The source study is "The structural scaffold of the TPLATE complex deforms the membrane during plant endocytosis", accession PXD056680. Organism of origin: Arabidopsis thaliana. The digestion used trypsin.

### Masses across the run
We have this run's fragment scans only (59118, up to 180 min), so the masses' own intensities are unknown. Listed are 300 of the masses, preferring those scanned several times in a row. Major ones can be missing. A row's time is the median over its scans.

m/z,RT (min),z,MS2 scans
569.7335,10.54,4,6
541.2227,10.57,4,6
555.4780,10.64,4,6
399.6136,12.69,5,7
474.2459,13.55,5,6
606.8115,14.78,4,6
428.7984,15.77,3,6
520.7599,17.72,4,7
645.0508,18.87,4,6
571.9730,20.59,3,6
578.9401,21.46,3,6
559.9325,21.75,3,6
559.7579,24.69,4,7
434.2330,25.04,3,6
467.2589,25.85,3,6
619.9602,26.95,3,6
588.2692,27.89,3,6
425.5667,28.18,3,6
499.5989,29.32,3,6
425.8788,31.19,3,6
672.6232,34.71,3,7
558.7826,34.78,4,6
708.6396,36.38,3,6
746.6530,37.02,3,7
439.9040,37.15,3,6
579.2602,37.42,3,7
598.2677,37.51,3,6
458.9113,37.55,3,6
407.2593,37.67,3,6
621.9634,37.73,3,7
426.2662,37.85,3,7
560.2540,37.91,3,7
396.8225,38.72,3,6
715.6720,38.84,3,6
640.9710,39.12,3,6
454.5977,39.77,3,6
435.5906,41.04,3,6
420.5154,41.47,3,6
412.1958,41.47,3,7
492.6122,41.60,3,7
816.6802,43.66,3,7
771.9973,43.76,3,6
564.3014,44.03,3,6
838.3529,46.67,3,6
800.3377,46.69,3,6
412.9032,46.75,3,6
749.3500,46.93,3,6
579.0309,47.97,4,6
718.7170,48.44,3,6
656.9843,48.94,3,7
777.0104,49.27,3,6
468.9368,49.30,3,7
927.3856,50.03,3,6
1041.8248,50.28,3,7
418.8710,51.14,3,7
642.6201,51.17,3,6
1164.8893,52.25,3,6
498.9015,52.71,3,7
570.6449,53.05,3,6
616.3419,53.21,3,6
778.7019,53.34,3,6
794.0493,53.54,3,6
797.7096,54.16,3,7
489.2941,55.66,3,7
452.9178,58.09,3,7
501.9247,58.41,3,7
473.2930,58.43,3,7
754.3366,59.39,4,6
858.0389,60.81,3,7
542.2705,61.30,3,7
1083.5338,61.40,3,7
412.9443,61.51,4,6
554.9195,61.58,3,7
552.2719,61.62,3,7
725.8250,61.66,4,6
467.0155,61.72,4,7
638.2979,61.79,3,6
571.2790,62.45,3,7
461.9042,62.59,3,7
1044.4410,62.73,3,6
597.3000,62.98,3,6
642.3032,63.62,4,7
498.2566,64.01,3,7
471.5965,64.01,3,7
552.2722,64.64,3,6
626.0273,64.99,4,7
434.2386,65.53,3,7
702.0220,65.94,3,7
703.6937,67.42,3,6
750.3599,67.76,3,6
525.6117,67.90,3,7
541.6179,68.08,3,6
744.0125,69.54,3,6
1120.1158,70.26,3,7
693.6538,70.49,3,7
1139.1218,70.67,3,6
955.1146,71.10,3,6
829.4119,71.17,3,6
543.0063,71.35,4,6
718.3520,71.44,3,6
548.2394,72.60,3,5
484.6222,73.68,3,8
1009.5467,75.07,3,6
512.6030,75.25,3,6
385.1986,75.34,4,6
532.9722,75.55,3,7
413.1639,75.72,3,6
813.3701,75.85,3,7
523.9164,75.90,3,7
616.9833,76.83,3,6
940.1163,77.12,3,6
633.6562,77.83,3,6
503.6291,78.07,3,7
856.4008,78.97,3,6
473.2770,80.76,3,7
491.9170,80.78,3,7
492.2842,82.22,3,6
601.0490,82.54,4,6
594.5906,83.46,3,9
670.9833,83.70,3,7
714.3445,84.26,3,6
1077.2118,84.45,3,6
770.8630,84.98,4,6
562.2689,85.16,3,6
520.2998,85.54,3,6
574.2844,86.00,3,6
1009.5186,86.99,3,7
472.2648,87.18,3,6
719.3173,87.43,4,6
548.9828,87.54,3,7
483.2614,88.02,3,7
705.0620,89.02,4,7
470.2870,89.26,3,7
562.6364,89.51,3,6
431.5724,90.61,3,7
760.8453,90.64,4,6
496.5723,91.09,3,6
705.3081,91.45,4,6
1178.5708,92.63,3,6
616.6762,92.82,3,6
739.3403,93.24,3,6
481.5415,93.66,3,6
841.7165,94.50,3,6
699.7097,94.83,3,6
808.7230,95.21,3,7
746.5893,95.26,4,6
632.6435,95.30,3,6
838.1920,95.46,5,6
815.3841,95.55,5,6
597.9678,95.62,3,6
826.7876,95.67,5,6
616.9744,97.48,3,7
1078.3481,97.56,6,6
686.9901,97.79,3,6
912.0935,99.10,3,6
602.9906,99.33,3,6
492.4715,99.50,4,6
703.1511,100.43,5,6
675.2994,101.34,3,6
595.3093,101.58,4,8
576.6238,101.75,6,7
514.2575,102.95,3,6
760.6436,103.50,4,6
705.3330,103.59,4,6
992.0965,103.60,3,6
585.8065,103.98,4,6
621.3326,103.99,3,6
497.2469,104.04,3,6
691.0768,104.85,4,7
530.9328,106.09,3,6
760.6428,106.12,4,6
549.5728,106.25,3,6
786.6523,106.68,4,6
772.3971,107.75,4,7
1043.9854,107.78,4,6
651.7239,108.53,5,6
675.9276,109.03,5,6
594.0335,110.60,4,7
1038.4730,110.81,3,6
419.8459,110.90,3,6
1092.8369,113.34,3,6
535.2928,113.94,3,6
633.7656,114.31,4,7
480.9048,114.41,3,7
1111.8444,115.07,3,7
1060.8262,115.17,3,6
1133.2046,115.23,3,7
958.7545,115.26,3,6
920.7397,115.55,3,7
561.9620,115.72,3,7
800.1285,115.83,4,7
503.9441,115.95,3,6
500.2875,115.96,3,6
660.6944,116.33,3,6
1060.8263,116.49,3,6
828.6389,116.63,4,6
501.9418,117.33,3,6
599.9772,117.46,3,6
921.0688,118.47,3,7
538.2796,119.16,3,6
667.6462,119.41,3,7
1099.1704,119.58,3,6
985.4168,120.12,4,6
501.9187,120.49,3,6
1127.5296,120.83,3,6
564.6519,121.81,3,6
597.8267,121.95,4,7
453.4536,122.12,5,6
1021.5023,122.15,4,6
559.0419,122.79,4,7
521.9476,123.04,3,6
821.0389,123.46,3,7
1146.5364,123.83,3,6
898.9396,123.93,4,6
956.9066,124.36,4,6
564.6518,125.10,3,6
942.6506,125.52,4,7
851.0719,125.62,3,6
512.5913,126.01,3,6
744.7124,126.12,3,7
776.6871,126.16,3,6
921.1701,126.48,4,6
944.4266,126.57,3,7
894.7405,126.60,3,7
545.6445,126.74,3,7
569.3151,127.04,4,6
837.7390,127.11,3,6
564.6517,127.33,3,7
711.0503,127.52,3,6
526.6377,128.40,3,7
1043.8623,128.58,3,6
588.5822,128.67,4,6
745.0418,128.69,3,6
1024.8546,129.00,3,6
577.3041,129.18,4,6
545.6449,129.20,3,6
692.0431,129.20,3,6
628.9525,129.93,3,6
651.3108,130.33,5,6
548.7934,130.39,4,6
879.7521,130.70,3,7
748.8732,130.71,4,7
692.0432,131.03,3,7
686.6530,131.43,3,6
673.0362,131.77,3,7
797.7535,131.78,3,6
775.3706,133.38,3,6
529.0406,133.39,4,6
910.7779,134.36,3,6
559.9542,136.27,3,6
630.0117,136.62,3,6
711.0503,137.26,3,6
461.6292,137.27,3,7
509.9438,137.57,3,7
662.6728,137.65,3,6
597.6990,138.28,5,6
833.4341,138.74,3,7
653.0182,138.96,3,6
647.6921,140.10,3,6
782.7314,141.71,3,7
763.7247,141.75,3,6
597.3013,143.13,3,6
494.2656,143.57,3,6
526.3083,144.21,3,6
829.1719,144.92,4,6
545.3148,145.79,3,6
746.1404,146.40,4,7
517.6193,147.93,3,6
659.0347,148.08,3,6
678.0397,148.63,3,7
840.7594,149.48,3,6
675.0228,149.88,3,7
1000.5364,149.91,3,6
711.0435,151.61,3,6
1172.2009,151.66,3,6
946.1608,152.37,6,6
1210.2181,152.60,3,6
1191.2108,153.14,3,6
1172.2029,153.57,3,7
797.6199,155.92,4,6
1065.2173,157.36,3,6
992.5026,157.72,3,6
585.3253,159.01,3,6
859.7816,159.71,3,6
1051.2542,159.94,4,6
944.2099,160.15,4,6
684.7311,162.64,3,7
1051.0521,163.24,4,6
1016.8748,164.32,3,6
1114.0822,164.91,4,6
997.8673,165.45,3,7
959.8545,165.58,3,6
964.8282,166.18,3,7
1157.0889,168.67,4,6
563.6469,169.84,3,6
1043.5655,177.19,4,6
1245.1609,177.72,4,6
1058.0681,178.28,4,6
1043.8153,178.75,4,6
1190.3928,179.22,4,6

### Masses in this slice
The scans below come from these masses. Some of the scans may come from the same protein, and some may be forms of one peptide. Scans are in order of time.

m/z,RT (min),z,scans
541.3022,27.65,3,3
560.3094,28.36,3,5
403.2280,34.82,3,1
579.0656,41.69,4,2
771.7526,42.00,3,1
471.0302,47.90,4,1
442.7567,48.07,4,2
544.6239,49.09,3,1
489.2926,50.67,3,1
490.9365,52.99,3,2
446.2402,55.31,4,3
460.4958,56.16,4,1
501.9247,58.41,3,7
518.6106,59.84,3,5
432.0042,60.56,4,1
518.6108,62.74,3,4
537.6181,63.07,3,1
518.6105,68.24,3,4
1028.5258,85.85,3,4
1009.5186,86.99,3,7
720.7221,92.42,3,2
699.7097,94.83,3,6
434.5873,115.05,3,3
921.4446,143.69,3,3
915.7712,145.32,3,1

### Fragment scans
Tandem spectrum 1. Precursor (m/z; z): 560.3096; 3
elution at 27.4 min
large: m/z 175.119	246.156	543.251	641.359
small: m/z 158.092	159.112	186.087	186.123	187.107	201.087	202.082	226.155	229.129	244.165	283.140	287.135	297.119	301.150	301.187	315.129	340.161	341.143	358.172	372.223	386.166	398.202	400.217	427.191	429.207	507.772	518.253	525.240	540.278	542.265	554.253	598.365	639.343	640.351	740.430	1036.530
Peak identities: 244.17 -> y2 +PK; 641.36 -> y5 +PKD[+57.0215]; 740.43 -> y6 +V; 640.35 -> y11^2+; 187.11 -> b2 +VS; 301.15 -> b3 +N; 400.22 -> b4 +V; 226.16 -> y2-H2O; 398.20 -> y3-H2O; 283.14 -> b3-H2O; 159.11 -> a2; 372.22 -> a4; 427.19 -> PSNQ internal; 540.28 -> PSNQL internal; 639.34 -> PSNQLV internal
Putative peptide: VSNVPSNQLVPKD[+57.0215]PK
How sure: unlikely
Other possibilities: VSNVPSNQLVPK[+57.0215]DPK [unlikely]

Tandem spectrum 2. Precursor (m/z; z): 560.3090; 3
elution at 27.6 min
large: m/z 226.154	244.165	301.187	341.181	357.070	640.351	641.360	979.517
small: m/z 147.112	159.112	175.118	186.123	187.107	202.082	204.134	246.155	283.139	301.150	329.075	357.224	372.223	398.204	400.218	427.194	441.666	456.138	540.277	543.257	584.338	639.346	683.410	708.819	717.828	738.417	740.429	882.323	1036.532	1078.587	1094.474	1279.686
Peak identities: 147.11 -> y1 +K; 244.17 -> y2 +P; 641.36 -> y5 +PKD[+57.0215]; 740.43 -> y6 +V; 1279.69 -> y11; 640.35 -> y11^2+; 187.11 -> b2 +VS; 301.15 -> b3 +N; 400.22 -> b4 +V; 226.15 -> y2-H2O; 398.20 -> y3-H2O; 1078.59 -> y9-NH3; 283.14 -> b3-H2O; 159.11 -> a2; 372.22 -> a4; 427.19 -> PSNQ internal; 540.28 -> PSNQL internal; 639.35 -> PSNQLV internal
Putative peptide: VSNVPSNQLVPKD[+57.0215]PK
How sure: possible
Other possibilities: VSNVPSNQLVPK[+57.0215]DPK [unlikely]; VSNVPSNQLVPKDPK[+57.0215] [unlikely]

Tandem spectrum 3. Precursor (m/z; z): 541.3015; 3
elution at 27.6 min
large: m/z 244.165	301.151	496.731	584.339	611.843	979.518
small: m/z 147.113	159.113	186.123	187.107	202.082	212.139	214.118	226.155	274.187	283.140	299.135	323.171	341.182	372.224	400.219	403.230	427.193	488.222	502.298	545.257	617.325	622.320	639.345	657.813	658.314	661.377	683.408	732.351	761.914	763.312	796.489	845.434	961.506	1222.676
Peak identities: 147.11 -> y1 +K; 244.17 -> y2 +P; 584.34 -> y5 +PKD; 683.41 -> y6 +V; 796.49 -> y7 +L; 1222.68 -> y11; 611.84 -> y11^2+; 661.38 -> y12^2+ +V; 761.91 -> y14^2+ +SN; 187.11 -> b2 +VS; 301.15 -> b3 +N; 400.22 -> b4 +V; 226.16 -> y2-H2O; 341.18 -> y3-H2O; 283.14 -> b3-H2O; 159.11 -> a2; 372.22 -> a4; 186.12 -> NV-CO internal; 202.08 -> SN internal; 214.12 -> NV internal; 299.14 -> PSN internal; 427.19 -> PSNQ internal; 639.35 -> PSNQLV internal
Putative peptide: VSNVPSNQLVPKDPK
How sure: confident
Other possibilities: none close

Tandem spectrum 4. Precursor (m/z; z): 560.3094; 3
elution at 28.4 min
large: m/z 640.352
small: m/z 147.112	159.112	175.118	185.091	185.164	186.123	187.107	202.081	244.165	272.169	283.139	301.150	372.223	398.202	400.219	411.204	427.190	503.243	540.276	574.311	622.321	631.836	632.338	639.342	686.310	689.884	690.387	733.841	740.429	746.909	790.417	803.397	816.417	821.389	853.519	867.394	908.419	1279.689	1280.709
Compared with scan 3, the neutral mass is about 57.02 Da heavier. The peaks in common include that scan's b2, b3, b4, y1 and y2. Shifted by that mass, divided by the ion's charge: scan 3's y6 to 740.43, y7 to 853.52, y11 to 1279.69, y11^2+ to 640.35, y12^2+ to 689.88.
Peak identities: 147.11 -> y1 +K; 244.17 -> y2 +P; 740.43 -> y6; 853.52 -> y7 +L; 1279.69 -> y11; 640.35 -> y11^2+; 689.88 -> y12^2+ +V; 746.91 -> y13^2+ +N; 790.42 -> y14^2+ +S; 187.11 -> b2 +VS; 301.15 -> b3 +N; 400.22 -> b4 +V; 398.20 -> y3-H2O; 631.84 -> y11-NH3^2+; 283.14 -> b3-H2O; 159.11 -> a2; 372.22 -> a4; 185.09 -> PS internal; 202.08 -> SN internal; 427.19 -> PSNQ internal; 540.28 -> PSNQL internal; 639.34 -> PSNQLV internal; 632.34 -> y11-NH3^2+ isotope; 690.39 -> y12^2+ isotope
Putative peptide: VSNVPSNQLVPKD[+57.0215]PK
How sure: possible
Other possibilities: VSNVPSNQLVPK[+57.0215]DPK [unlikely]

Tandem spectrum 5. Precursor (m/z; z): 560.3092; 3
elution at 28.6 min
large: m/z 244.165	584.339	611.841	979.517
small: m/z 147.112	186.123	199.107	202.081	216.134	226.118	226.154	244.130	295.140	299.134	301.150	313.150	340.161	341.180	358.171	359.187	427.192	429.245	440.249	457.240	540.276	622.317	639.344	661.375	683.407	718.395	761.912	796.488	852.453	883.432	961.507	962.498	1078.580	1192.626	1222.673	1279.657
Against scan 3, this peptide measures about 57.02 Da heavier. Recurring here: that scan's y2, y5, y6, y7, y11, y11^2+, y12^2+ and y14^2+. Moved by the same mass: that scan's b2 to 244.13, b3 to 358.17, b4 to 457.24.
Peak identities: 147.11 -> y1 +K; 244.17 -> y2 +P; 359.19 -> y3 +D; 584.34 -> y5 +PK; 683.41 -> y6 +V; 796.49 -> y7 +L; 1222.67 -> y11; 611.84 -> y11^2+; 661.38 -> y12^2+ +V; 761.91 -> y14^2+ +SN; 244.13 -> b2 +[+57.0215]-VS; 358.17 -> b3 +N; 457.24 -> b4 +V; 883.43 -> b8; 1192.63 -> b11 +LVP; 226.15 -> y2-H2O; 341.18 -> y3-H2O; 226.12 -> b2-H2O; 340.16 -> b3-H2O; 216.13 -> a2; 429.25 -> a4; 202.08 -> SN internal; 299.13 -> PSN internal; 301.15 -> SNV internal; 427.19 -> PSNQ internal; 440.25 -> VPKD internal; 540.28 -> PSNQL internal; 639.34 -> PSNQLV internal
Putative peptide: [+57.0215]-VSNVPSNQLVPKDPK
How sure: probable
Other possibilities: none close

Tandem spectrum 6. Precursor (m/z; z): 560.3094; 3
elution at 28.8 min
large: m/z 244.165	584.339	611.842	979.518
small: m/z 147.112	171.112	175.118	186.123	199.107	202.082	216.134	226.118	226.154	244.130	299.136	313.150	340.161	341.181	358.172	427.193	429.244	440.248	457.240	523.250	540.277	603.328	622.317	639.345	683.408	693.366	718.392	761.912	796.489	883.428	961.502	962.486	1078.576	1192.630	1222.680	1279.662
Same precursor as scan 5 and at about the same time. The peaks in common include that scan's y1, y2, y5, y6, y7, y11, y11^2+ and y14^2+.
Peak identities: 147.11 -> y1 +K; 244.17 -> y2 +P; 584.34 -> y5 +PKD; 683.41 -> y6 +V; 796.49 -> y7 +L; 1222.68 -> y11; 611.84 -> y11^2+; 761.91 -> y14^2+ +SNV; 244.13 -> b2 +[+57.0215]-VS; 358.17 -> b3 +N; 457.24 -> b4 +V; 883.43 -> b8; 1192.63 -> b11 +LVP; 226.15 -> y2-H2O; 341.18 -> y3-H2O; 603.33 -> y11-NH3^2+; 226.12 -> b2-H2O; 340.16 -> b3-H2O; 216.13 -> a2; 429.24 -> a4; 202.08 -> SN internal; 299.14 -> PSN internal; 427.19 -> PSNQ internal; 440.25 -> VPKD internal; 540.28 -> PSNQL internal; 639.35 -> PSNQLV internal
Putative peptide: [+57.0215]-VSNVPSNQLVPKDPK
How sure: probable
Other possibilities: none close

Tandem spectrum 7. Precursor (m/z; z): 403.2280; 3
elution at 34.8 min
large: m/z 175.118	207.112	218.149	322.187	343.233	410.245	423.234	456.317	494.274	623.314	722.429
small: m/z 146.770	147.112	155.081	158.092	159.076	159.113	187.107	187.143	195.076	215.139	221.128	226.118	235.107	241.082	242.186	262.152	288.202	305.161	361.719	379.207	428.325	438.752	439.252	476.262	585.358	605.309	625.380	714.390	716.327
Peak identities: 175.12 -> y1 +R; 322.19 -> y2 +F; 423.23 -> y3 +T; 494.27 -> y4 +A; 623.31 -> y5 +E; 242.19 -> b2 +KL; 343.23 -> b3 +T; 456.32 -> b4 +I; 585.36 -> b5 +E; 158.09 -> y1-NH3; 305.16 -> y2-NH3; 476.26 -> y4-H2O; 605.31 -> y5-H2O; 428.33 -> a4; 187.14 -> LT-CO internal; 215.14 -> LT internal
Putative peptide: KLTIEEATFR
How sure: confident
Other possibilities: none close

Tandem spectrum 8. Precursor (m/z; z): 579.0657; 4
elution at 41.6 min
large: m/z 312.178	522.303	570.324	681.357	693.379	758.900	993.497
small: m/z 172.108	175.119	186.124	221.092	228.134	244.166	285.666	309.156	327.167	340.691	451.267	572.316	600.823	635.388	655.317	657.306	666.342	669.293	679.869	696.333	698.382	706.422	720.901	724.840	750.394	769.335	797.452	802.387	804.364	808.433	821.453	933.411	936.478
Peak identities: 244.17 -> y2 +PK; 570.32 -> y5 +PTQ; 285.67 -> y5^2+; 698.38 -> y6 +Q; 797.45 -> y7 +V; 186.12 -> b2 +GK; 693.38 -> b14^2+; 758.90 -> b15^2+ +M; 808.43 -> b16^2+ +V; 228.13 -> y4-H2O^2+; 681.36 -> y6-NH3; 340.69 -> y6-H2O^2+; 750.39 -> b15-NH3^2+; 309.16 -> QPT-H2O internal; 327.17 -> QPT internal
Putative peptide: GKPPRPVPLSPSDGMVQPTQPK
How sure: probable
Other possibilities: none close

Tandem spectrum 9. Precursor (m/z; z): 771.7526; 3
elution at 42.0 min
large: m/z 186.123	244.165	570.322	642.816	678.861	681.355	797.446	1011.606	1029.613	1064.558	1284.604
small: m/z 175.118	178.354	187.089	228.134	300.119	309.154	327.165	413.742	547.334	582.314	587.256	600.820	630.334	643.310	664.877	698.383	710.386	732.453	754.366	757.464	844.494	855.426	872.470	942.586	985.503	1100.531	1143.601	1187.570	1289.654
Same neutral mass as scan 8, in a different charge state and at about the same time. Recurring here: that scan's b2, y2, y5, y6 and y7.
Peak identities: 244.17 -> y2 +PK; 570.32 -> y5 +PTQ; 698.38 -> y6 +Q; 797.45 -> y7 +V; 985.50 -> y9 +GM; 1100.53 -> y10 +D; 1187.57 -> y11 +S; 1284.60 -> y12 +P; 642.82 -> y12^2+; 1064.56 -> y20^2+; 186.12 -> b2 +GK; 732.45 -> b7; 942.59 -> b9 +PL; 1029.61 -> b10 +S; 664.88 -> b13^2+ +PSD; 872.47 -> b17^2+; 228.13 -> y4-H2O^2+; 681.36 -> y6-NH3; 1011.61 -> b10-H2O; 300.12 -> PSD internal; 309.15 -> QPT-H2O internal; 327.17 -> QPT internal; 547.33 -> PPRPV internal
Putative peptide: GKPPRPVPLSPSDGMVQPTQPK
How sure: confident
Other possibilities: none close

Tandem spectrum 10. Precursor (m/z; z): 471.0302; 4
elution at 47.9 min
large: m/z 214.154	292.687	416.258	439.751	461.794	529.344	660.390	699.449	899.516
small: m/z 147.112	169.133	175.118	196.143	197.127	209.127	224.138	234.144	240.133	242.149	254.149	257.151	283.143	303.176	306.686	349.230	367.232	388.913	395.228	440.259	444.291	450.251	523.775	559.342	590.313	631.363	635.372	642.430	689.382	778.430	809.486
Peak identities: 147.11 -> y1 +K; 234.14 -> y2 +S; 590.31 -> y5 +DQL; 689.38 -> y6 +V; 899.52 -> y8 +PL; 635.37 -> y11^2+ +LEK; 257.15 -> b4^2+; 306.69 -> b5^2+ +V
Putative peptide: RKMPVLEKPLVDQLSK
How sure: probable
Other possibilities: none close

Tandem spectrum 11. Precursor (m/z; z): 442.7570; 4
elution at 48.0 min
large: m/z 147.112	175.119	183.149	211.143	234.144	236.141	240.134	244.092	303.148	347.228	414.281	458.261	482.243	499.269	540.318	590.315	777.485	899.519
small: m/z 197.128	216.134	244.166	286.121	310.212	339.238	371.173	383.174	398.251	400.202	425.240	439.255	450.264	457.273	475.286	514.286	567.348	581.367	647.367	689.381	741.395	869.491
Relative to scan 10, this peptide measures about 113.09 Da lighter. Shared peaks include that scan's y1, y2, y5, y6 and y8.
Peak identities: 147.11 -> y1 +K; 234.14 -> y2 +S; 347.23 -> y3 +L; 475.29 -> y4 +Q; 590.32 -> y5 +D; 689.38 -> y6 +V; 899.52 -> y8 +PL; 450.26 -> y8^2+; 303.15 -> b2 +[+43.0058]-KM; 400.20 -> b3 +P; 499.27 -> b4 +V; 741.40 -> b6 +LE; 869.49 -> b7 +K; 540.32 -> b9^2+ +PL; 647.37 -> b11^2+ +VD; 216.13 -> y2-H2O; 457.27 -> y4-H2O; 458.26 -> y4-NH3; 286.12 -> b2-NH3; 383.17 -> b3-NH3; 482.24 -> b4-NH3; 183.15 -> PL-CO internal; 197.13 -> PV internal; 211.14 -> PL internal; 244.09 -> DQ internal; 310.21 -> PVL internal; 339.24 -> KPL internal; 425.24 -> PLVD internal; 439.26 -> PVLE internal; 567.35 -> PVLEK internal
Putative peptide: [+43.0058]-KMPVLEKPLVDQLSK
How sure: probable
Other possibilities: none close

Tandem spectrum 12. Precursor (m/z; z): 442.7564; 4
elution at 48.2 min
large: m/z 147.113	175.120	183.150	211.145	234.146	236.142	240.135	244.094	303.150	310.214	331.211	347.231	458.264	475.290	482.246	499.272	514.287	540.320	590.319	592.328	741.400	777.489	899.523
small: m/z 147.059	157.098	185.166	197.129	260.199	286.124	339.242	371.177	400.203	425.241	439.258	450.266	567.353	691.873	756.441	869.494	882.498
Same precursor as scan 11 and at about the same time. Recurring here: scan 11's b9^2+, y1, y2, y3, y4, y5, y8 and y8^2+.
Peak identities: 147.11 -> y1 +K; 234.15 -> y2 +S; 347.23 -> y3 +L; 475.29 -> y4 +Q; 590.32 -> y5 +D; 899.52 -> y8 +PLV; 450.27 -> y8^2+; 303.15 -> b2 +[+43.0058]-KM; 400.20 -> b3 +P; 499.27 -> b4 +V; 741.40 -> b6 +LE; 869.49 -> b7 +K; 540.32 -> b9^2+ +PL; 458.26 -> y4-NH3; 882.50 -> y8-NH3; 286.12 -> b2-NH3; 482.25 -> b4-NH3; 183.15 -> PL-CO internal; 197.13 -> PV internal; 211.15 -> PL internal; 244.09 -> DQ internal; 310.21 -> PVL internal; 339.24 -> KPL internal; 425.24 -> PLVD internal; 439.26 -> PVLE internal; 567.35 -> PVLEK internal
Putative peptide: [+43.0058]-KMPVLEKPLVDQLSK
How sure: probable
Other possibilities: none close

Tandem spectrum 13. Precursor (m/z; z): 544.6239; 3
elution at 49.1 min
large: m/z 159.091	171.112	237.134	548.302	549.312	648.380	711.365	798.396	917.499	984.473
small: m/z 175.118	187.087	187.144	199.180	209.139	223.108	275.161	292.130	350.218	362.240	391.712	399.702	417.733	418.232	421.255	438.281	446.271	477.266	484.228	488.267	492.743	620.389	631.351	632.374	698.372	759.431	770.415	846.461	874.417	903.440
Peak identities: 362.24 -> y3 +SKK; 477.27 -> y4 +D; 548.30 -> y5 +A; 711.37 -> y6 +Y; 798.40 -> y7 +S; 399.70 -> y7^2+; 984.47 -> y8 +W; 492.74 -> y8^2+; 237.13 -> b2 +HV; 350.22 -> b3 +L; 421.26 -> b4 +A; 549.31 -> b5 +Q; 275.16 -> b5^2+; 648.38 -> b6 +V; 417.73 -> b7^2+ +W; 484.23 -> y8-NH3^2+; 631.35 -> b6-NH3; 209.14 -> a2; 620.39 -> a6; 159.09 -> immonium W
Putative peptide: HVLAQVWSYADSKK
How sure: confident
Other possibilities: none close

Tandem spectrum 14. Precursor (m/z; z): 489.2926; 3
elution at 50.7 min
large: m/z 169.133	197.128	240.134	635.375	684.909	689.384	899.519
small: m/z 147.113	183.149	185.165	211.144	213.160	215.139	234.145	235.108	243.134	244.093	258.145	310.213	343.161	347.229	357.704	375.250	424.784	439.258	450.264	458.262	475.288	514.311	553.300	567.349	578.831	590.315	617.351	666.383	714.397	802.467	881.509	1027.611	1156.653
Compared with scan 10, the neutral mass is about 415.24 Da lighter. Shared peaks include scan 10's y1, y2, y5, y6, y8 and y11^2+.
Peak identities: 147.11 -> y1 +K; 234.15 -> y2 +S; 347.23 -> y3 +L; 475.29 -> y4 +Q; 590.32 -> y5 +D; 689.38 -> y6 +V; 802.47 -> y7 +L; 899.52 -> y8 +P; 450.26 -> y8^2+; 1027.61 -> y9 +K; 514.31 -> y9^2+; 1156.65 -> y10 +E; 578.83 -> y10^2+; 635.38 -> y11^2+ +L; 684.91 -> y12^2+ +V; 197.13 -> b2 +PV; 310.21 -> b3 +L; 439.26 -> b4 +E; 567.35 -> b5 +K; 458.26 -> y4-NH3; 881.51 -> y8-H2O; 169.13 -> a2; 183.15 -> PL-CO internal; 185.17 -> VL-CO internal; 211.14 -> PL internal; 213.16 -> VL internal; 215.14 -> LE-CO internal; 240.13 -> EK-H2O internal; 243.13 -> LE internal; 244.09 -> DQ internal; 258.15 -> EK internal; 343.16 -> VDQ internal; 553.30 -> PLVDQ internal; 666.38 -> PLVDQL internal
Putative peptide: PVLEKPLVDQLSK
How sure: confident
Other possibilities: none close

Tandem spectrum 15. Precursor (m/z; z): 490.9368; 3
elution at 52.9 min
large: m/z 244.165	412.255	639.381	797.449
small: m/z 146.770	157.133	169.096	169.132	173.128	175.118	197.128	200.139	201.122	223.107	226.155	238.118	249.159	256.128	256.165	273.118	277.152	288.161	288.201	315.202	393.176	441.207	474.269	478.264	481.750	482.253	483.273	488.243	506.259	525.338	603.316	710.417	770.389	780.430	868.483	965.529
Peak identities: 244.17 -> y2 +PK; 315.20 -> y3 +A; 412.26 -> y4 +P; 525.34 -> y5 +I; 639.38 -> y6 +N; 710.42 -> y7 +A; 797.45 -> y8 +S; 868.48 -> y9 +A; 483.27 -> y10^2+ +P; 256.17 -> b3 +AAI; 506.26 -> b5 +YS; 603.32 -> b6 +P; 226.16 -> y2-H2O; 780.43 -> y8-NH3; 474.27 -> y10-H2O^2+; 478.26 -> a5; 169.10 -> PA internal; 238.12 -> SPA-H2O internal; 249.16 -> IY-CO internal; 256.13 -> SPA internal; 273.12 -> SAN internal; 277.15 -> IY internal; 441.21 -> PASAN internal
Putative peptide: AAIYSPASANIPAPK
How sure: confident
Other possibilities: none close

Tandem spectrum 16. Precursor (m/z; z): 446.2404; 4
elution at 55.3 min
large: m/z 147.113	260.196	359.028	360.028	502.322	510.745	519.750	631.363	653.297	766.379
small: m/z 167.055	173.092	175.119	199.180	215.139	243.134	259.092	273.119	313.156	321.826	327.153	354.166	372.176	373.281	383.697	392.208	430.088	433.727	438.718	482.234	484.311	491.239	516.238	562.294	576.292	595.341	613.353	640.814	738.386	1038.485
Peak identities: 147.11 -> y1 +K; 260.20 -> y2 +I; 373.28 -> y3 +L; 502.32 -> y4 +E; 631.36 -> y5 +E; 516.24 -> b4; 653.30 -> b5 +H; 327.15 -> b5^2+; 766.38 -> b6 +I; 383.70 -> b6^2+; 491.24 -> b8^2+ +QS; 1038.49 -> b9 +G; 519.75 -> b9^2+; 576.29 -> b10^2+ +L; 640.81 -> b11^2+ +E; 484.31 -> y4-H2O; 613.35 -> y5-H2O; 438.72 -> b7-H2O^2+; 482.23 -> b8-H2O^2+; 510.75 -> b9-H2O^2+; 738.39 -> a6; 215.14 -> LE-CO internal; 243.13 -> LE internal; 259.09 -> EE internal; 273.12 -> QSG internal; 354.17 -> LEE-H2O internal; 372.18 -> LEE internal
Putative peptide: ERTEHIQSGLEELIK
How sure: confident
Other possibilities: none close

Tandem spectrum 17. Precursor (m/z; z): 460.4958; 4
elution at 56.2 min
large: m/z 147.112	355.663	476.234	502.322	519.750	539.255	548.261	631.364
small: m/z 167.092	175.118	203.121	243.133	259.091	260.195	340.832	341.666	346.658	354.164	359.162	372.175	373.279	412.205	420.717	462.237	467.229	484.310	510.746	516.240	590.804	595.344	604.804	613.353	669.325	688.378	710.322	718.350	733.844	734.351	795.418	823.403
Compared with scan 16, the neutral mass is about 57.02 Da heavier. Recurring here: that scan's b4, y1, y2, y3, y4 and y5. Shifted by that mass, divided by the ion's charge: that scan's b5 to 710.32, b5^2+ to 355.66, b6 to 823.40, b6^2+ to 412.21, b8^2+ to 519.75.
Peak identities: 147.11 -> y1 +K; 260.20 -> y2 +I; 373.28 -> y3 +L; 502.32 -> y4 +E; 631.36 -> y5 +E; 516.24 -> b4; 710.32 -> b5 +H[+57.0215]; 355.66 -> b5^2+; 823.40 -> b6 +I; 412.21 -> b6^2+; 476.23 -> b7^2+ +Q; 519.75 -> b8^2+ +S; 548.26 -> b9^2+ +G; 604.80 -> b10^2+ +L; 669.33 -> b11^2+ +E; 733.84 -> b12^2+ +E; 484.31 -> y4-H2O; 613.35 -> y5-H2O; 346.66 -> b5-H2O^2+; 467.23 -> b7-H2O^2+; 510.75 -> b8-H2O^2+; 539.26 -> b9-H2O^2+; 243.13 -> LE internal; 259.09 -> EE internal; 354.16 -> LEE-H2O internal; 372.18 -> LEE internal; 734.35 -> b12^2+ isotope
Putative peptide: ERTEH[+57.0215]IQSGLEELIK
How sure: likely
Other possibilities: [+57.0215]-ERTEHIQSGLEELIK [unlikely]

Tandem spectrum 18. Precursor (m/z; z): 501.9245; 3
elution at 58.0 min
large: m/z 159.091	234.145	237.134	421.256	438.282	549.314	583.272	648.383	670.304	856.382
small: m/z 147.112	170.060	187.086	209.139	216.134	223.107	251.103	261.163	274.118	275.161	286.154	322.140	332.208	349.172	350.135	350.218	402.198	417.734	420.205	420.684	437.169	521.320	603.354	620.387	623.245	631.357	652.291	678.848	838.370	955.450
Relative to scan 13, this peptide measures about 128.10 Da lighter. Recurring here: that scan's b2, b3, b4, b5, b5^2+, b6 and b7^2+. Moved by the same mass: scan 13's y3 to 234.15 (y2 here), y4 to 349.17 (y3 here), y5 to 420.21 (y4 here), y6 to 583.27 (y5 here), y7 to 670.30 (y6 here).
Peak identities: 147.11 -> y1 +K; 234.15 -> y2 +S; 349.17 -> y3 +D; 420.21 -> y4 +A; 583.27 -> y5 +Y; 670.30 -> y6 +S; 856.38 -> y7 +W; 955.45 -> y8 +V; 237.13 -> b2 +HV; 350.22 -> b3 +L; 421.26 -> b4 +A; 549.31 -> b5 +Q; 275.16 -> b5^2+; 648.38 -> b6 +V; 417.73 -> b7^2+ +W; 216.13 -> y2-H2O; 402.20 -> y4-H2O; 652.29 -> y6-H2O; 838.37 -> y7-H2O; 332.21 -> b3-H2O; 631.36 -> b6-NH3; 209.14 -> a2; 521.32 -> a5; 620.39 -> a6; 223.11 -> SY-CO internal; 251.10 -> SY internal; 274.12 -> WS internal; 286.15 -> VW internal; 322.14 -> SYA internal; 350.14 -> YAD internal; 437.17 -> SYAD internal; 159.09 -> immonium W
Putative peptide: HVLAQVWSYADSK
How sure: confident
Other possibilities: none close

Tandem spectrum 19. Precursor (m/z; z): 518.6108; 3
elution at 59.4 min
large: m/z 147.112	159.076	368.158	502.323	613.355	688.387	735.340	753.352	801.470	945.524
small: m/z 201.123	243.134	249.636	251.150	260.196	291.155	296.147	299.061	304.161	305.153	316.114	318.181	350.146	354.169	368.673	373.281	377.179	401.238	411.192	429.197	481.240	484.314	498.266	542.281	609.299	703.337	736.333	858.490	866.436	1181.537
Compared with scan 16, the neutral mass is about 228.12 Da lighter. Shared peaks include that scan's y1, y2, y3 and y4. Moved by the same mass, divided by the ion's charge: scan 16's b8^2+ to 377.18 (b7^2+ here).
Peak identities: 147.11 -> y1 +K; 260.20 -> y2 +I; 373.28 -> y3 +L; 502.32 -> y4 +E; 688.39 -> y5 +E[+57.0215]; 801.47 -> y6 +L; 401.24 -> y6^2+; 858.49 -> y7 +G; 945.52 -> y8 +S; 368.16 -> b3 +TEH; 481.24 -> b4 +I; 609.30 -> b5 +Q; 305.15 -> b5^2+; 753.35 -> b7 +SG; 377.18 -> b7^2+; 866.44 -> b8 +L; 1181.54 -> b10 +E[+57.0215]E; 484.31 -> y4-H2O; 350.15 -> b3-H2O; 296.15 -> b5-H2O^2+; 735.34 -> b7-H2O; 243.13 -> EL internal; 251.15 -> HI internal; 316.11 -> E[+57.0215]E internal; 429.20 -> LE[+57.0215]E internal; 542.28 -> LE[+57.0215]EL internal
Putative peptide: TEHIQSGLE[+57.0215]ELIK
How sure: probable
Other possibilities: none close

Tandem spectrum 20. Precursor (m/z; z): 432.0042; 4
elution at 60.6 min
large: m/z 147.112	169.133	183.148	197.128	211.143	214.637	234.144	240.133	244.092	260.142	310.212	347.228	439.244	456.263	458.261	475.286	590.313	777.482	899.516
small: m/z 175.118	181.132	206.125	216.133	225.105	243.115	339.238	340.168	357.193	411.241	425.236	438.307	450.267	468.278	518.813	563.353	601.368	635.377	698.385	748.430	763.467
Compared with scan 12, the neutral mass is about 43.01 Da lighter. Recurring here: that scan's y1, y2, y3, y4, y5, y8 and y8^2+. Moved by the same mass, divided by the ion's charge: scan 12's b2 to 260.14, b3 to 357.19, b4 to 456.26, b6 to 698.39, b9^2+ to 518.81.
Peak identities: 147.11 -> y1 +K; 234.14 -> y2 +S; 347.23 -> y3 +L; 475.29 -> y4 +Q; 590.31 -> y5 +D; 899.52 -> y8 +PLV; 450.27 -> y8^2+; 635.38 -> y11^2+ +LEK; 260.14 -> b2 +KM; 357.19 -> b3 +P; 456.26 -> b4 +V; 698.39 -> b6 +LE; 518.81 -> b9^2+ +KPL; 216.13 -> y2-H2O; 458.26 -> y4-NH3; 243.12 -> b2-NH3; 340.17 -> b3-NH3; 169.13 -> PV-CO internal; 183.15 -> PL-CO internal; 197.13 -> PV internal; 211.14 -> PL internal; 244.09 -> DQ internal; 310.21 -> PVL internal; 339.24 -> KPL internal; 425.24 -> PLVD internal; 438.31 -> KPLV internal; 468.28 -> LEKP internal
Putative peptide: KMPVLEKPLVDQLSK
How sure: confident
Other possibilities: none close

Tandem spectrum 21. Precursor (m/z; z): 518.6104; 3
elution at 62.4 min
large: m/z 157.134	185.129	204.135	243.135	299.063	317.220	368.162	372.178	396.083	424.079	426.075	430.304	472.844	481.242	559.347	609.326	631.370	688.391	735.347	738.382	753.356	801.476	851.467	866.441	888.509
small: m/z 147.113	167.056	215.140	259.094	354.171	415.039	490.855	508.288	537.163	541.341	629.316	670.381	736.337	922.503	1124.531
Peak identities: -
Putative peptide: unassigned

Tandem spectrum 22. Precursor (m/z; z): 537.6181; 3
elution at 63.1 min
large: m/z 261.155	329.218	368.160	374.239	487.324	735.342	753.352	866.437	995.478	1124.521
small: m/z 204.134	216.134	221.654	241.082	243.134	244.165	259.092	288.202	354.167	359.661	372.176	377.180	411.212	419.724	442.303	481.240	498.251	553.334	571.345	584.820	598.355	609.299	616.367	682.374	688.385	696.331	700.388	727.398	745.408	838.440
Against scan 19, this peptide measures about 57.02 Da heavier. The peaks in common include that scan's b3, b4, b5, b7, b7^2+ and b8. Moved by the same mass: scan 19's y5 to 745.41 (y6 here).
Peak identities: 261.16 -> y2 +KN; 374.24 -> y3 +I; 487.32 -> y4 +L; 244.17 -> y4^2+; 616.37 -> y5 +E; 745.41 -> y6 +E; 368.16 -> b3 +TEH; 481.24 -> b4 +I; 609.30 -> b5 +Q; 696.33 -> b6 +S; 753.35 -> b7 +G; 377.18 -> b7^2+; 866.44 -> b8 +L; 995.48 -> b9 +E; 1124.52 -> b10 +E; 598.36 -> y5-H2O; 727.40 -> y6-H2O; 735.34 -> b7-H2O; 838.44 -> a8; 241.08 -> EE-H2O internal; 243.13 -> LE internal; 259.09 -> EE internal; 354.17 -> LEE-H2O internal; 372.18 -> LEE internal
Putative peptide: TEHIQSGLEELIKN
How sure: confident
Other possibilities: none close

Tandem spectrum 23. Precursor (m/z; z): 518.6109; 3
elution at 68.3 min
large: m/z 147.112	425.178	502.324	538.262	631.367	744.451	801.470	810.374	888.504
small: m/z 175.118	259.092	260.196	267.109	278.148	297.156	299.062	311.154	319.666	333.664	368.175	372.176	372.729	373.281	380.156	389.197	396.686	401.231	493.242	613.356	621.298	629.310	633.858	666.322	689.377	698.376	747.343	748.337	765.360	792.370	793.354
Same precursor as scan 19, but 9 min later. A modification may sit on another residue here, which would move the fragments between the two sites. Shared peaks include that scan's y1, y2, y3 and y4.
Peak identities: 147.11 -> y1 +K; 260.20 -> y2 +I; 373.28 -> y3 +L; 502.32 -> y4 +E; 631.37 -> y5 +E; 744.45 -> y6 +L; 372.73 -> y6^2+; 801.47 -> y7 +G; 888.50 -> y8 +S; 633.86 -> y11^2+ +HIQ; 698.38 -> y12^2+ +E; 425.18 -> b3 +[+57.0215]-TEH; 538.26 -> b4 +I; 666.32 -> b5 +Q; 333.66 -> b5^2+; 810.37 -> b7 +SG; 613.36 -> y5-H2O; 689.38 -> y12-H2O^2+; 368.18 -> b6-H2O^2+; 792.37 -> b7-H2O; 793.35 -> b7-NH3; 396.69 -> b7-H2O^2+; 259.09 -> EE internal; 267.11 -> EH internal; 372.18 -> LEE internal
Putative peptide: [+57.0215]-TEHIQSGLEELIK
How sure: likely
Other possibilities: none close

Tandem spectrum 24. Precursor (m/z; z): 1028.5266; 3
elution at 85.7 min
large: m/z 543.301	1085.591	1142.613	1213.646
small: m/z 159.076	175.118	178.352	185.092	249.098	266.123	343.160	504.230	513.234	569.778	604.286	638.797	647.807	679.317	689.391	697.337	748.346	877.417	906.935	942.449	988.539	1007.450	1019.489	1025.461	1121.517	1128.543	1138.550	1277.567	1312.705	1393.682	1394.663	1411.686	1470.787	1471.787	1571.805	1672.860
Peak identities: 175.12 -> y1 +R; 689.39 -> y6; 988.54 -> y8 +E[+57.0215]I; 1085.59 -> y9 +P; 543.30 -> y9^2+; 1142.61 -> y10 +G; 1213.65 -> y11 +A; 1312.71 -> y12 +V; 1470.79 -> y14 +GT; 266.12 -> b2 +QH; 679.32 -> b7; 1025.46 -> b11; 513.23 -> b11^2+; 1138.55 -> b12 +I; 569.78 -> b12^2+; 1411.69 -> b15 +SSV; 249.10 -> b2-NH3; 1007.45 -> b11-H2O; 1121.52 -> b12-NH3; 604.29 -> b13-H2O^2+; 647.81 -> b14-H2O^2+; 1394.66 -> b15-NH3; 697.34 -> b15-H2O^2+; 877.42 -> b19-H2O^2+; 159.08 -> TG internal; 343.16 -> PTGS internal; 1471.79 -> y14 isotope
Putative peptide: QHPTGSASTTGISSVTTGTVAGPE[+57.0215]ITQSVVR
How sure: possible
Other possibilities: none close

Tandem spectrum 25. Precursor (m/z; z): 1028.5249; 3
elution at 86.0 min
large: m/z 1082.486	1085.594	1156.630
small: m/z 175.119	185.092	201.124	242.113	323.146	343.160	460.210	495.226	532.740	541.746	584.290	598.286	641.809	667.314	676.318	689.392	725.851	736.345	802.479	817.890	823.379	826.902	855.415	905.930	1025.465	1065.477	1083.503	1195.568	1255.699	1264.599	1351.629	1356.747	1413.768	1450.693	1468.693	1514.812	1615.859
Peak identities: 175.12 -> y1 +R; 689.39 -> y6; 802.48 -> y7 +I; 1085.59 -> y10 +GPE; 1156.63 -> y11 +A; 1255.70 -> y12 +V; 1356.75 -> y13 +T; 1413.77 -> y14 +G; 1514.81 -> y15 +T; 1615.86 -> y16 +T; 323.15 -> b2 +[+57.0215]-QH; 736.35 -> b7; 823.38 -> b8 +S; 1025.47 -> b10 +TT; 1082.49 -> b11 +G; 541.75 -> b11^2+; 1195.57 -> b12 +I; 598.29 -> b12^2+; 641.81 -> b13^2+ +S; 1468.69 -> b15 +SV; 532.74 -> b11-H2O^2+; 1264.60 -> b13-H2O; 1351.63 -> b14-H2O; 676.32 -> b14-H2O^2+; 1450.69 -> b15-H2O; 725.85 -> b15-H2O^2+; 826.90 -> b17-H2O^2+; 855.42 -> b18-H2O^2+; 905.93 -> b19-H2O^2+; 201.12 -> IS internal; 343.16 -> PTGS internal
Putative peptide: [+57.0215]-QHPTGSASTTGISSVTTGTVAGPEITQSVVR
How sure: possible
Other possibilities: QH[+57.0215]PTGSASTTGISSVTTGTVAGPEITQSVVR [unlikely]

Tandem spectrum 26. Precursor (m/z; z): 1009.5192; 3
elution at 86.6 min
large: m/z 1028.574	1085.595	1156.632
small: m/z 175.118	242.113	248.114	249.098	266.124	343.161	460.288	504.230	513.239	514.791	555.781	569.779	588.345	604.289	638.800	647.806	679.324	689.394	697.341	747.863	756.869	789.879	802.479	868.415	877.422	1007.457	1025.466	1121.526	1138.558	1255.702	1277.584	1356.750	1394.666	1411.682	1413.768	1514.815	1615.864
Peak identities: 175.12 -> y1 +R; 460.29 -> y4 +SVV; 588.35 -> y5 +Q; 689.39 -> y6 +T; 802.48 -> y7 +I; 1028.57 -> y9 +PE; 514.79 -> y9^2+; 1085.60 -> y10 +G; 1156.63 -> y11 +A; 1255.70 -> y12 +V; 1356.75 -> y13 +T; 1413.77 -> y14 +G; 1514.82 -> y15 +T; 1615.86 -> y16 +T; 266.12 -> b2 +QH; 1025.47 -> b11; 513.24 -> b11^2+; 1138.56 -> b12 +I; 569.78 -> b12^2+; 1411.68 -> b15 +SSV; 756.87 -> b16^2+ +T; 248.11 -> b2-H2O; 249.10 -> b2-NH3; 1007.46 -> b11-H2O; 1121.53 -> b12-NH3; 604.29 -> b13-H2O^2+; 647.81 -> b14-H2O^2+; 1394.67 -> b15-NH3; 697.34 -> b15-H2O^2+; 747.86 -> b16-H2O^2+; 877.42 -> b19-H2O^2+; 343.16 -> PTGS internal
Putative peptide: QHPTGSASTTGISSVTTGTVAGPEITQSVVR
How sure: confident
Other possibilities: none close

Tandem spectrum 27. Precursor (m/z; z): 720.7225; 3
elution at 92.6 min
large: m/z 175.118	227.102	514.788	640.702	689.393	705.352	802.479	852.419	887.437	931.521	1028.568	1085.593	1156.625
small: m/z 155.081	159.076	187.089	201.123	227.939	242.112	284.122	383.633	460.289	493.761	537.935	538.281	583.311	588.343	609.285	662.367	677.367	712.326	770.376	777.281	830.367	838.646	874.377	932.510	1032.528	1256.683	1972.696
Against scan 26, the neutral mass is about 866.39 Da lighter. Recurring here: that scan's y4, y5, y6, y7, y9, y9^2+, y10 and y11. Shifted by that mass: scan 26's b11 to 159.08 (b2 here).
Peak identities: 175.12 -> y1 +R; 460.29 -> y4 +SVV; 588.34 -> y5 +Q; 689.39 -> y6 +T; 802.48 -> y7 +I; 931.52 -> y8 +E; 1028.57 -> y9 +P; 514.79 -> y9^2+; 1085.59 -> y10 +G; 1156.63 -> y11 +A; 159.08 -> b2 +TG; 887.44 -> b10-H2O; 155.08 -> GP internal; 201.12 -> IS internal; 227.10 -> PE internal; 284.12 -> GPE internal
Putative peptide: TGISSVTTGTVAGPEITQSVVR
How sure: probable
Other possibilities: none close

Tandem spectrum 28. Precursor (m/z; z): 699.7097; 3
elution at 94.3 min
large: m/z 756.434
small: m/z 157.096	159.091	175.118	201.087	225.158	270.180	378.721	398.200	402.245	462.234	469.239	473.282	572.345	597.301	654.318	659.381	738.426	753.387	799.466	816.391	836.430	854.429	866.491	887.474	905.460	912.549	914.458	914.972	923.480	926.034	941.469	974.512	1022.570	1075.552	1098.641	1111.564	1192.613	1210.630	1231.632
Peak identities: 175.12 -> y1 +R; 402.25 -> y4 +AGV; 473.28 -> y5 +A; 572.35 -> y6 +V; 659.38 -> y7 +S; 756.43 -> y8 +P; 378.72 -> y8^2+; 887.47 -> y9 +M; 974.51 -> y10 +S; 1075.55 -> y11 +T; 1231.63 -> y13 +GV; 914.46 -> y19^2+; 157.10 -> b2 +GV; 270.18 -> b3 +L; 923.48 -> b10; 1022.57 -> b11 +V; 1210.63 -> b13 +TS; 905.46 -> y19-H2O^2+; 1192.61 -> b13-H2O; 398.20 -> PATQ internal; 469.24 -> PATQA internal; 597.30 -> PATQAQ internal
Putative peptide: GVLPATQAQGVTSMPSVAAGVR
How sure: confident
Other possibilities: none close

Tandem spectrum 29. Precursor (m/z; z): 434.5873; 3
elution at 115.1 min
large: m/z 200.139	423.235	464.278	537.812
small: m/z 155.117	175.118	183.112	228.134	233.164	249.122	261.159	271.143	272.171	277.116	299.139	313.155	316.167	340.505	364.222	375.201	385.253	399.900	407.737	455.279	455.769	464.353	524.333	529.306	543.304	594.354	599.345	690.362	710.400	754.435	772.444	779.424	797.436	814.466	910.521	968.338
Peak identities: 175.12 -> y1 +R; 272.17 -> y2 +P; 385.25 -> y3 +L; 364.22 -> y5^2+ +WR; 814.47 -> y6 +S; 407.74 -> y6^2+; 464.28 -> y7^2+ +L; 537.81 -> y8^2+ +F; 594.35 -> y9^2+ +L; 228.13 -> b2 +NL; 375.20 -> b3 +F; 524.33 -> y4-NH3; 797.44 -> y6-NH3; 910.52 -> y7-NH3; 455.77 -> y7-NH3^2+; 200.14 -> a2; 233.16 -> LF-CO internal; 261.16 -> LF internal; 543.30 -> LSWR internal
Putative peptide: NLFLSWRLPR
How sure: confident
Other possibilities: none close

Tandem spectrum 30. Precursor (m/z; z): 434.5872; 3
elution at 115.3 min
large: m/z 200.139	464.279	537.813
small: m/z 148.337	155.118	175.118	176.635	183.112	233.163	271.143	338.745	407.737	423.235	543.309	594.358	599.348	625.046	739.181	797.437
Same precursor as scan 29 and at about the same time. The peaks in common include scan 29's y1, y6^2+, y7^2+, y8^2+ and y9^2+.
Peak identities: 175.12 -> y1 +R; 407.74 -> y6^2+; 464.28 -> y7^2+ +L; 537.81 -> y8^2+ +F; 594.36 -> y9^2+ +L; 797.44 -> y6-NH3; 200.14 -> a2
Putative peptide: NLFLSWRLPR
How sure: confident
Other possibilities: none close

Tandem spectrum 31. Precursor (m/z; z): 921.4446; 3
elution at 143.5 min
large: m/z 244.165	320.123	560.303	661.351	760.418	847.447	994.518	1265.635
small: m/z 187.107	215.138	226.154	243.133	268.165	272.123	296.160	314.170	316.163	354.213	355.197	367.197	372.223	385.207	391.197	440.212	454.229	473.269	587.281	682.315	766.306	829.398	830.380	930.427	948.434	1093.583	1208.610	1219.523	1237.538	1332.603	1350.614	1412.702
Peak identities: 244.17 -> y2 +PK; 372.22 -> y3 +Q; 473.27 -> y4 +T; 560.30 -> y5 +S; 661.35 -> y6 +T; 760.42 -> y7 +V; 847.45 -> y8 +S; 994.52 -> y9 +F; 1093.58 -> y10 +V; 1208.61 -> y11 +D; 1265.64 -> y12 +G; 1412.70 -> y13 +F; 243.13 -> b2 +EL; 314.17 -> b3 +A; 385.21 -> b4 +A; 948.43 -> b10; 1237.54 -> b13 +SDS; 1350.61 -> b14 +L; 226.15 -> y2-H2O; 354.21 -> y3-H2O; 355.20 -> y3-NH3; 296.16 -> b3-H2O; 367.20 -> b4-H2O; 454.23 -> b5-H2O; 682.32 -> b8-H2O; 930.43 -> b10-H2O; 1219.52 -> b13-H2O; 1332.60 -> b14-H2O; 215.14 -> a2; 187.11 -> SV internal; 272.12 -> GDV internal; 320.12 -> FGD internal
Putative peptide: ELAASGNGFTSDSLFGDVFSVTSTQPK
How sure: confident
Other possibilities: none close

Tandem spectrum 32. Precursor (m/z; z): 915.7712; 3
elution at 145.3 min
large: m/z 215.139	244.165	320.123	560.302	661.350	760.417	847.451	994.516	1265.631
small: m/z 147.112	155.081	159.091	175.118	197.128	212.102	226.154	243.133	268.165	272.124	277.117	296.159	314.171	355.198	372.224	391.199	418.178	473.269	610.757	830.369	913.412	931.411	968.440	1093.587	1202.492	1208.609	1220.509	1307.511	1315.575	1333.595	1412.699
Compared with scan 31, the neutral mass is about 17.02 Da lighter. Recurring here: that scan's y6, y7, y8, y9, y10, y11, y12 and y13. Moved by the same mass: scan 31's b10 to 931.41, b13 to 1220.51, b14 to 1333.60.
Peak identities: 147.11 -> y1 +K; 244.17 -> y2 +P; 372.22 -> y3 +Q; 473.27 -> y4 +T; 560.30 -> y5 +S; 661.35 -> y6 +T; 760.42 -> y7 +V; 847.45 -> y8 +S; 994.52 -> y9 +F; 1093.59 -> y10 +V; 1208.61 -> y11 +D; 1265.63 -> y12 +G; 1412.70 -> y13 +F; 243.13 -> b2 +EL; 314.17 -> b3 +A; 830.37 -> b9; 931.41 -> b10 +T; 1220.51 -> b13 +SDS; 1333.60 -> b14 +L; 226.15 -> y2-H2O; 355.20 -> y3-NH3; 296.16 -> b3-H2O; 913.41 -> b10-H2O; 1202.49 -> b13-H2O; 1315.58 -> b14-H2O; 215.14 -> a2; 272.12 -> GDV internal; 320.12 -> FGD internal
Putative peptide: ELAASGN[-17.0265]GFTSDSLFGDVFSVTSTQPK
How sure: likely
Other possibilities: none close

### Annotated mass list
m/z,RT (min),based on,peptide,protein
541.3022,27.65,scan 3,VSNVPSNQLVPKDPK,Calcium-binding EF hand family protein (A0A654ECX6)
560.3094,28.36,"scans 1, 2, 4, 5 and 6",[+57.0215]-VSNVPSNQLVPKDPK,Calcium-binding EF hand family protein (A0A654ECX6)
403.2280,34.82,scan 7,KLTIEEATFR,Calcium-binding EF hand family protein (A0A654ECX6)
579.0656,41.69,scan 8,GKPPRPVPLSPSDGMVQPTQPK,Calcium-binding EF hand family protein (A0A654ECX6)
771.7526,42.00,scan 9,GKPPRPVPLSPSDGMVQPTQPK,Calcium-binding EF hand family protein (A0A654ECX6)
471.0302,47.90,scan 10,RKMPVLEKPLVDQLSK,Calcium-binding EF hand family protein (A0A654ECX6)
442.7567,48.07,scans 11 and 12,[+43.0058]-KMPVLEKPLVDQLSK,Calcium-binding EF hand family protein (A0A654ECX6)
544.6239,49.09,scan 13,HVLAQVWSYADSKK,Calcium-binding EF hand family protein (A0A654ECX6)
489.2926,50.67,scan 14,PVLEKPLVDQLSK,Calcium-binding EF hand family protein (A0A654ECX6)
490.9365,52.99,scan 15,AAIYSPASANIPAPK,Calcium-binding EF hand family protein (A0A654ECX6)
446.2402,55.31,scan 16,ERTEHIQSGLEELIK,Calcium-binding EF hand family protein (A0A654ECX6)
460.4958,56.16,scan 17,ERTEH[+57.0215]IQSGLEELIK (site uncertain),Calcium-binding EF hand family protein (A0A654ECX6)
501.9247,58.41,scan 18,HVLAQVWSYADSK,Calcium-binding EF hand family protein (A0A654ECX6)
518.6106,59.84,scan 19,TEHIQSGLE[+57.0215]ELIK,Calcium-binding EF hand family protein (A0A654ECX6)
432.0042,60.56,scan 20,KMPVLEKPLVDQLSK,Calcium-binding EF hand family protein (A0A654ECX6)
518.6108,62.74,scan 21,unassigned,-
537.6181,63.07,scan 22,TEHIQSGLEELIKN,Calcium-binding EF hand family protein (A0A654ECX6)
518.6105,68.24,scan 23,[+57.0215]-TEHIQSGLEELIK (uncertain),"Calcium-binding EF hand family protein (A0A654ECX6), if the peptide is right"
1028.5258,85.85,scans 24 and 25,[+57.0215]-QHPTGSASTTGISSVTTGTVAGPEITQSVVR (only a guess),"Calcium-binding EF hand family protein (A0A654ECX6), if the peptide is right"
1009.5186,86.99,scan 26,QHPTGSASTTGISSVTTGTVAGPEITQSVVR,Calcium-binding EF hand family protein (A0A654ECX6)
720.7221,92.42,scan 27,TGISSVTTGTVAGPEITQSVVR,Calcium-binding EF hand family protein (A0A654ECX6)
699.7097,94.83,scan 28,GVLPATQAQGVTSMPSVAAGVR,Calcium-binding EF hand family protein (A0A654ECX6)
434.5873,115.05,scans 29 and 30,NLFLSWRLPR,Calcium-binding EF hand family protein (A0A654ECX6)
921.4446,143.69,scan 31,ELAASGNGFTSDSLFGDVFSVTSTQPK,Calcium-binding EF hand family protein (A0A654ECX6)
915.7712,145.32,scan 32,ELAASGN[-17.0265]GFTSDSLFGDVFSVTSTQPK (uncertain),"Calcium-binding EF hand family protein (A0A654ECX6), if the peptide is right"

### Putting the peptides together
- Scans 3, 5, 6, 7, 8, 9, 10, 11, 12, 13, 14, 15, 16, 17, 18, 19, 20, 22, 26, 27, 28, 29, 30 and 31: 17 peptides of Calcium-binding EF hand family protein (AN1_LOCUS2300, A0A654ECX6). These scans cover residues 45-58, 90-104, 117-138, 269-341, 450-459, 551-588, 707-716 and 744-759 of its 1248 residues. Scans 1, 2, 4, 23, 24, 25 and 32 may belong here too.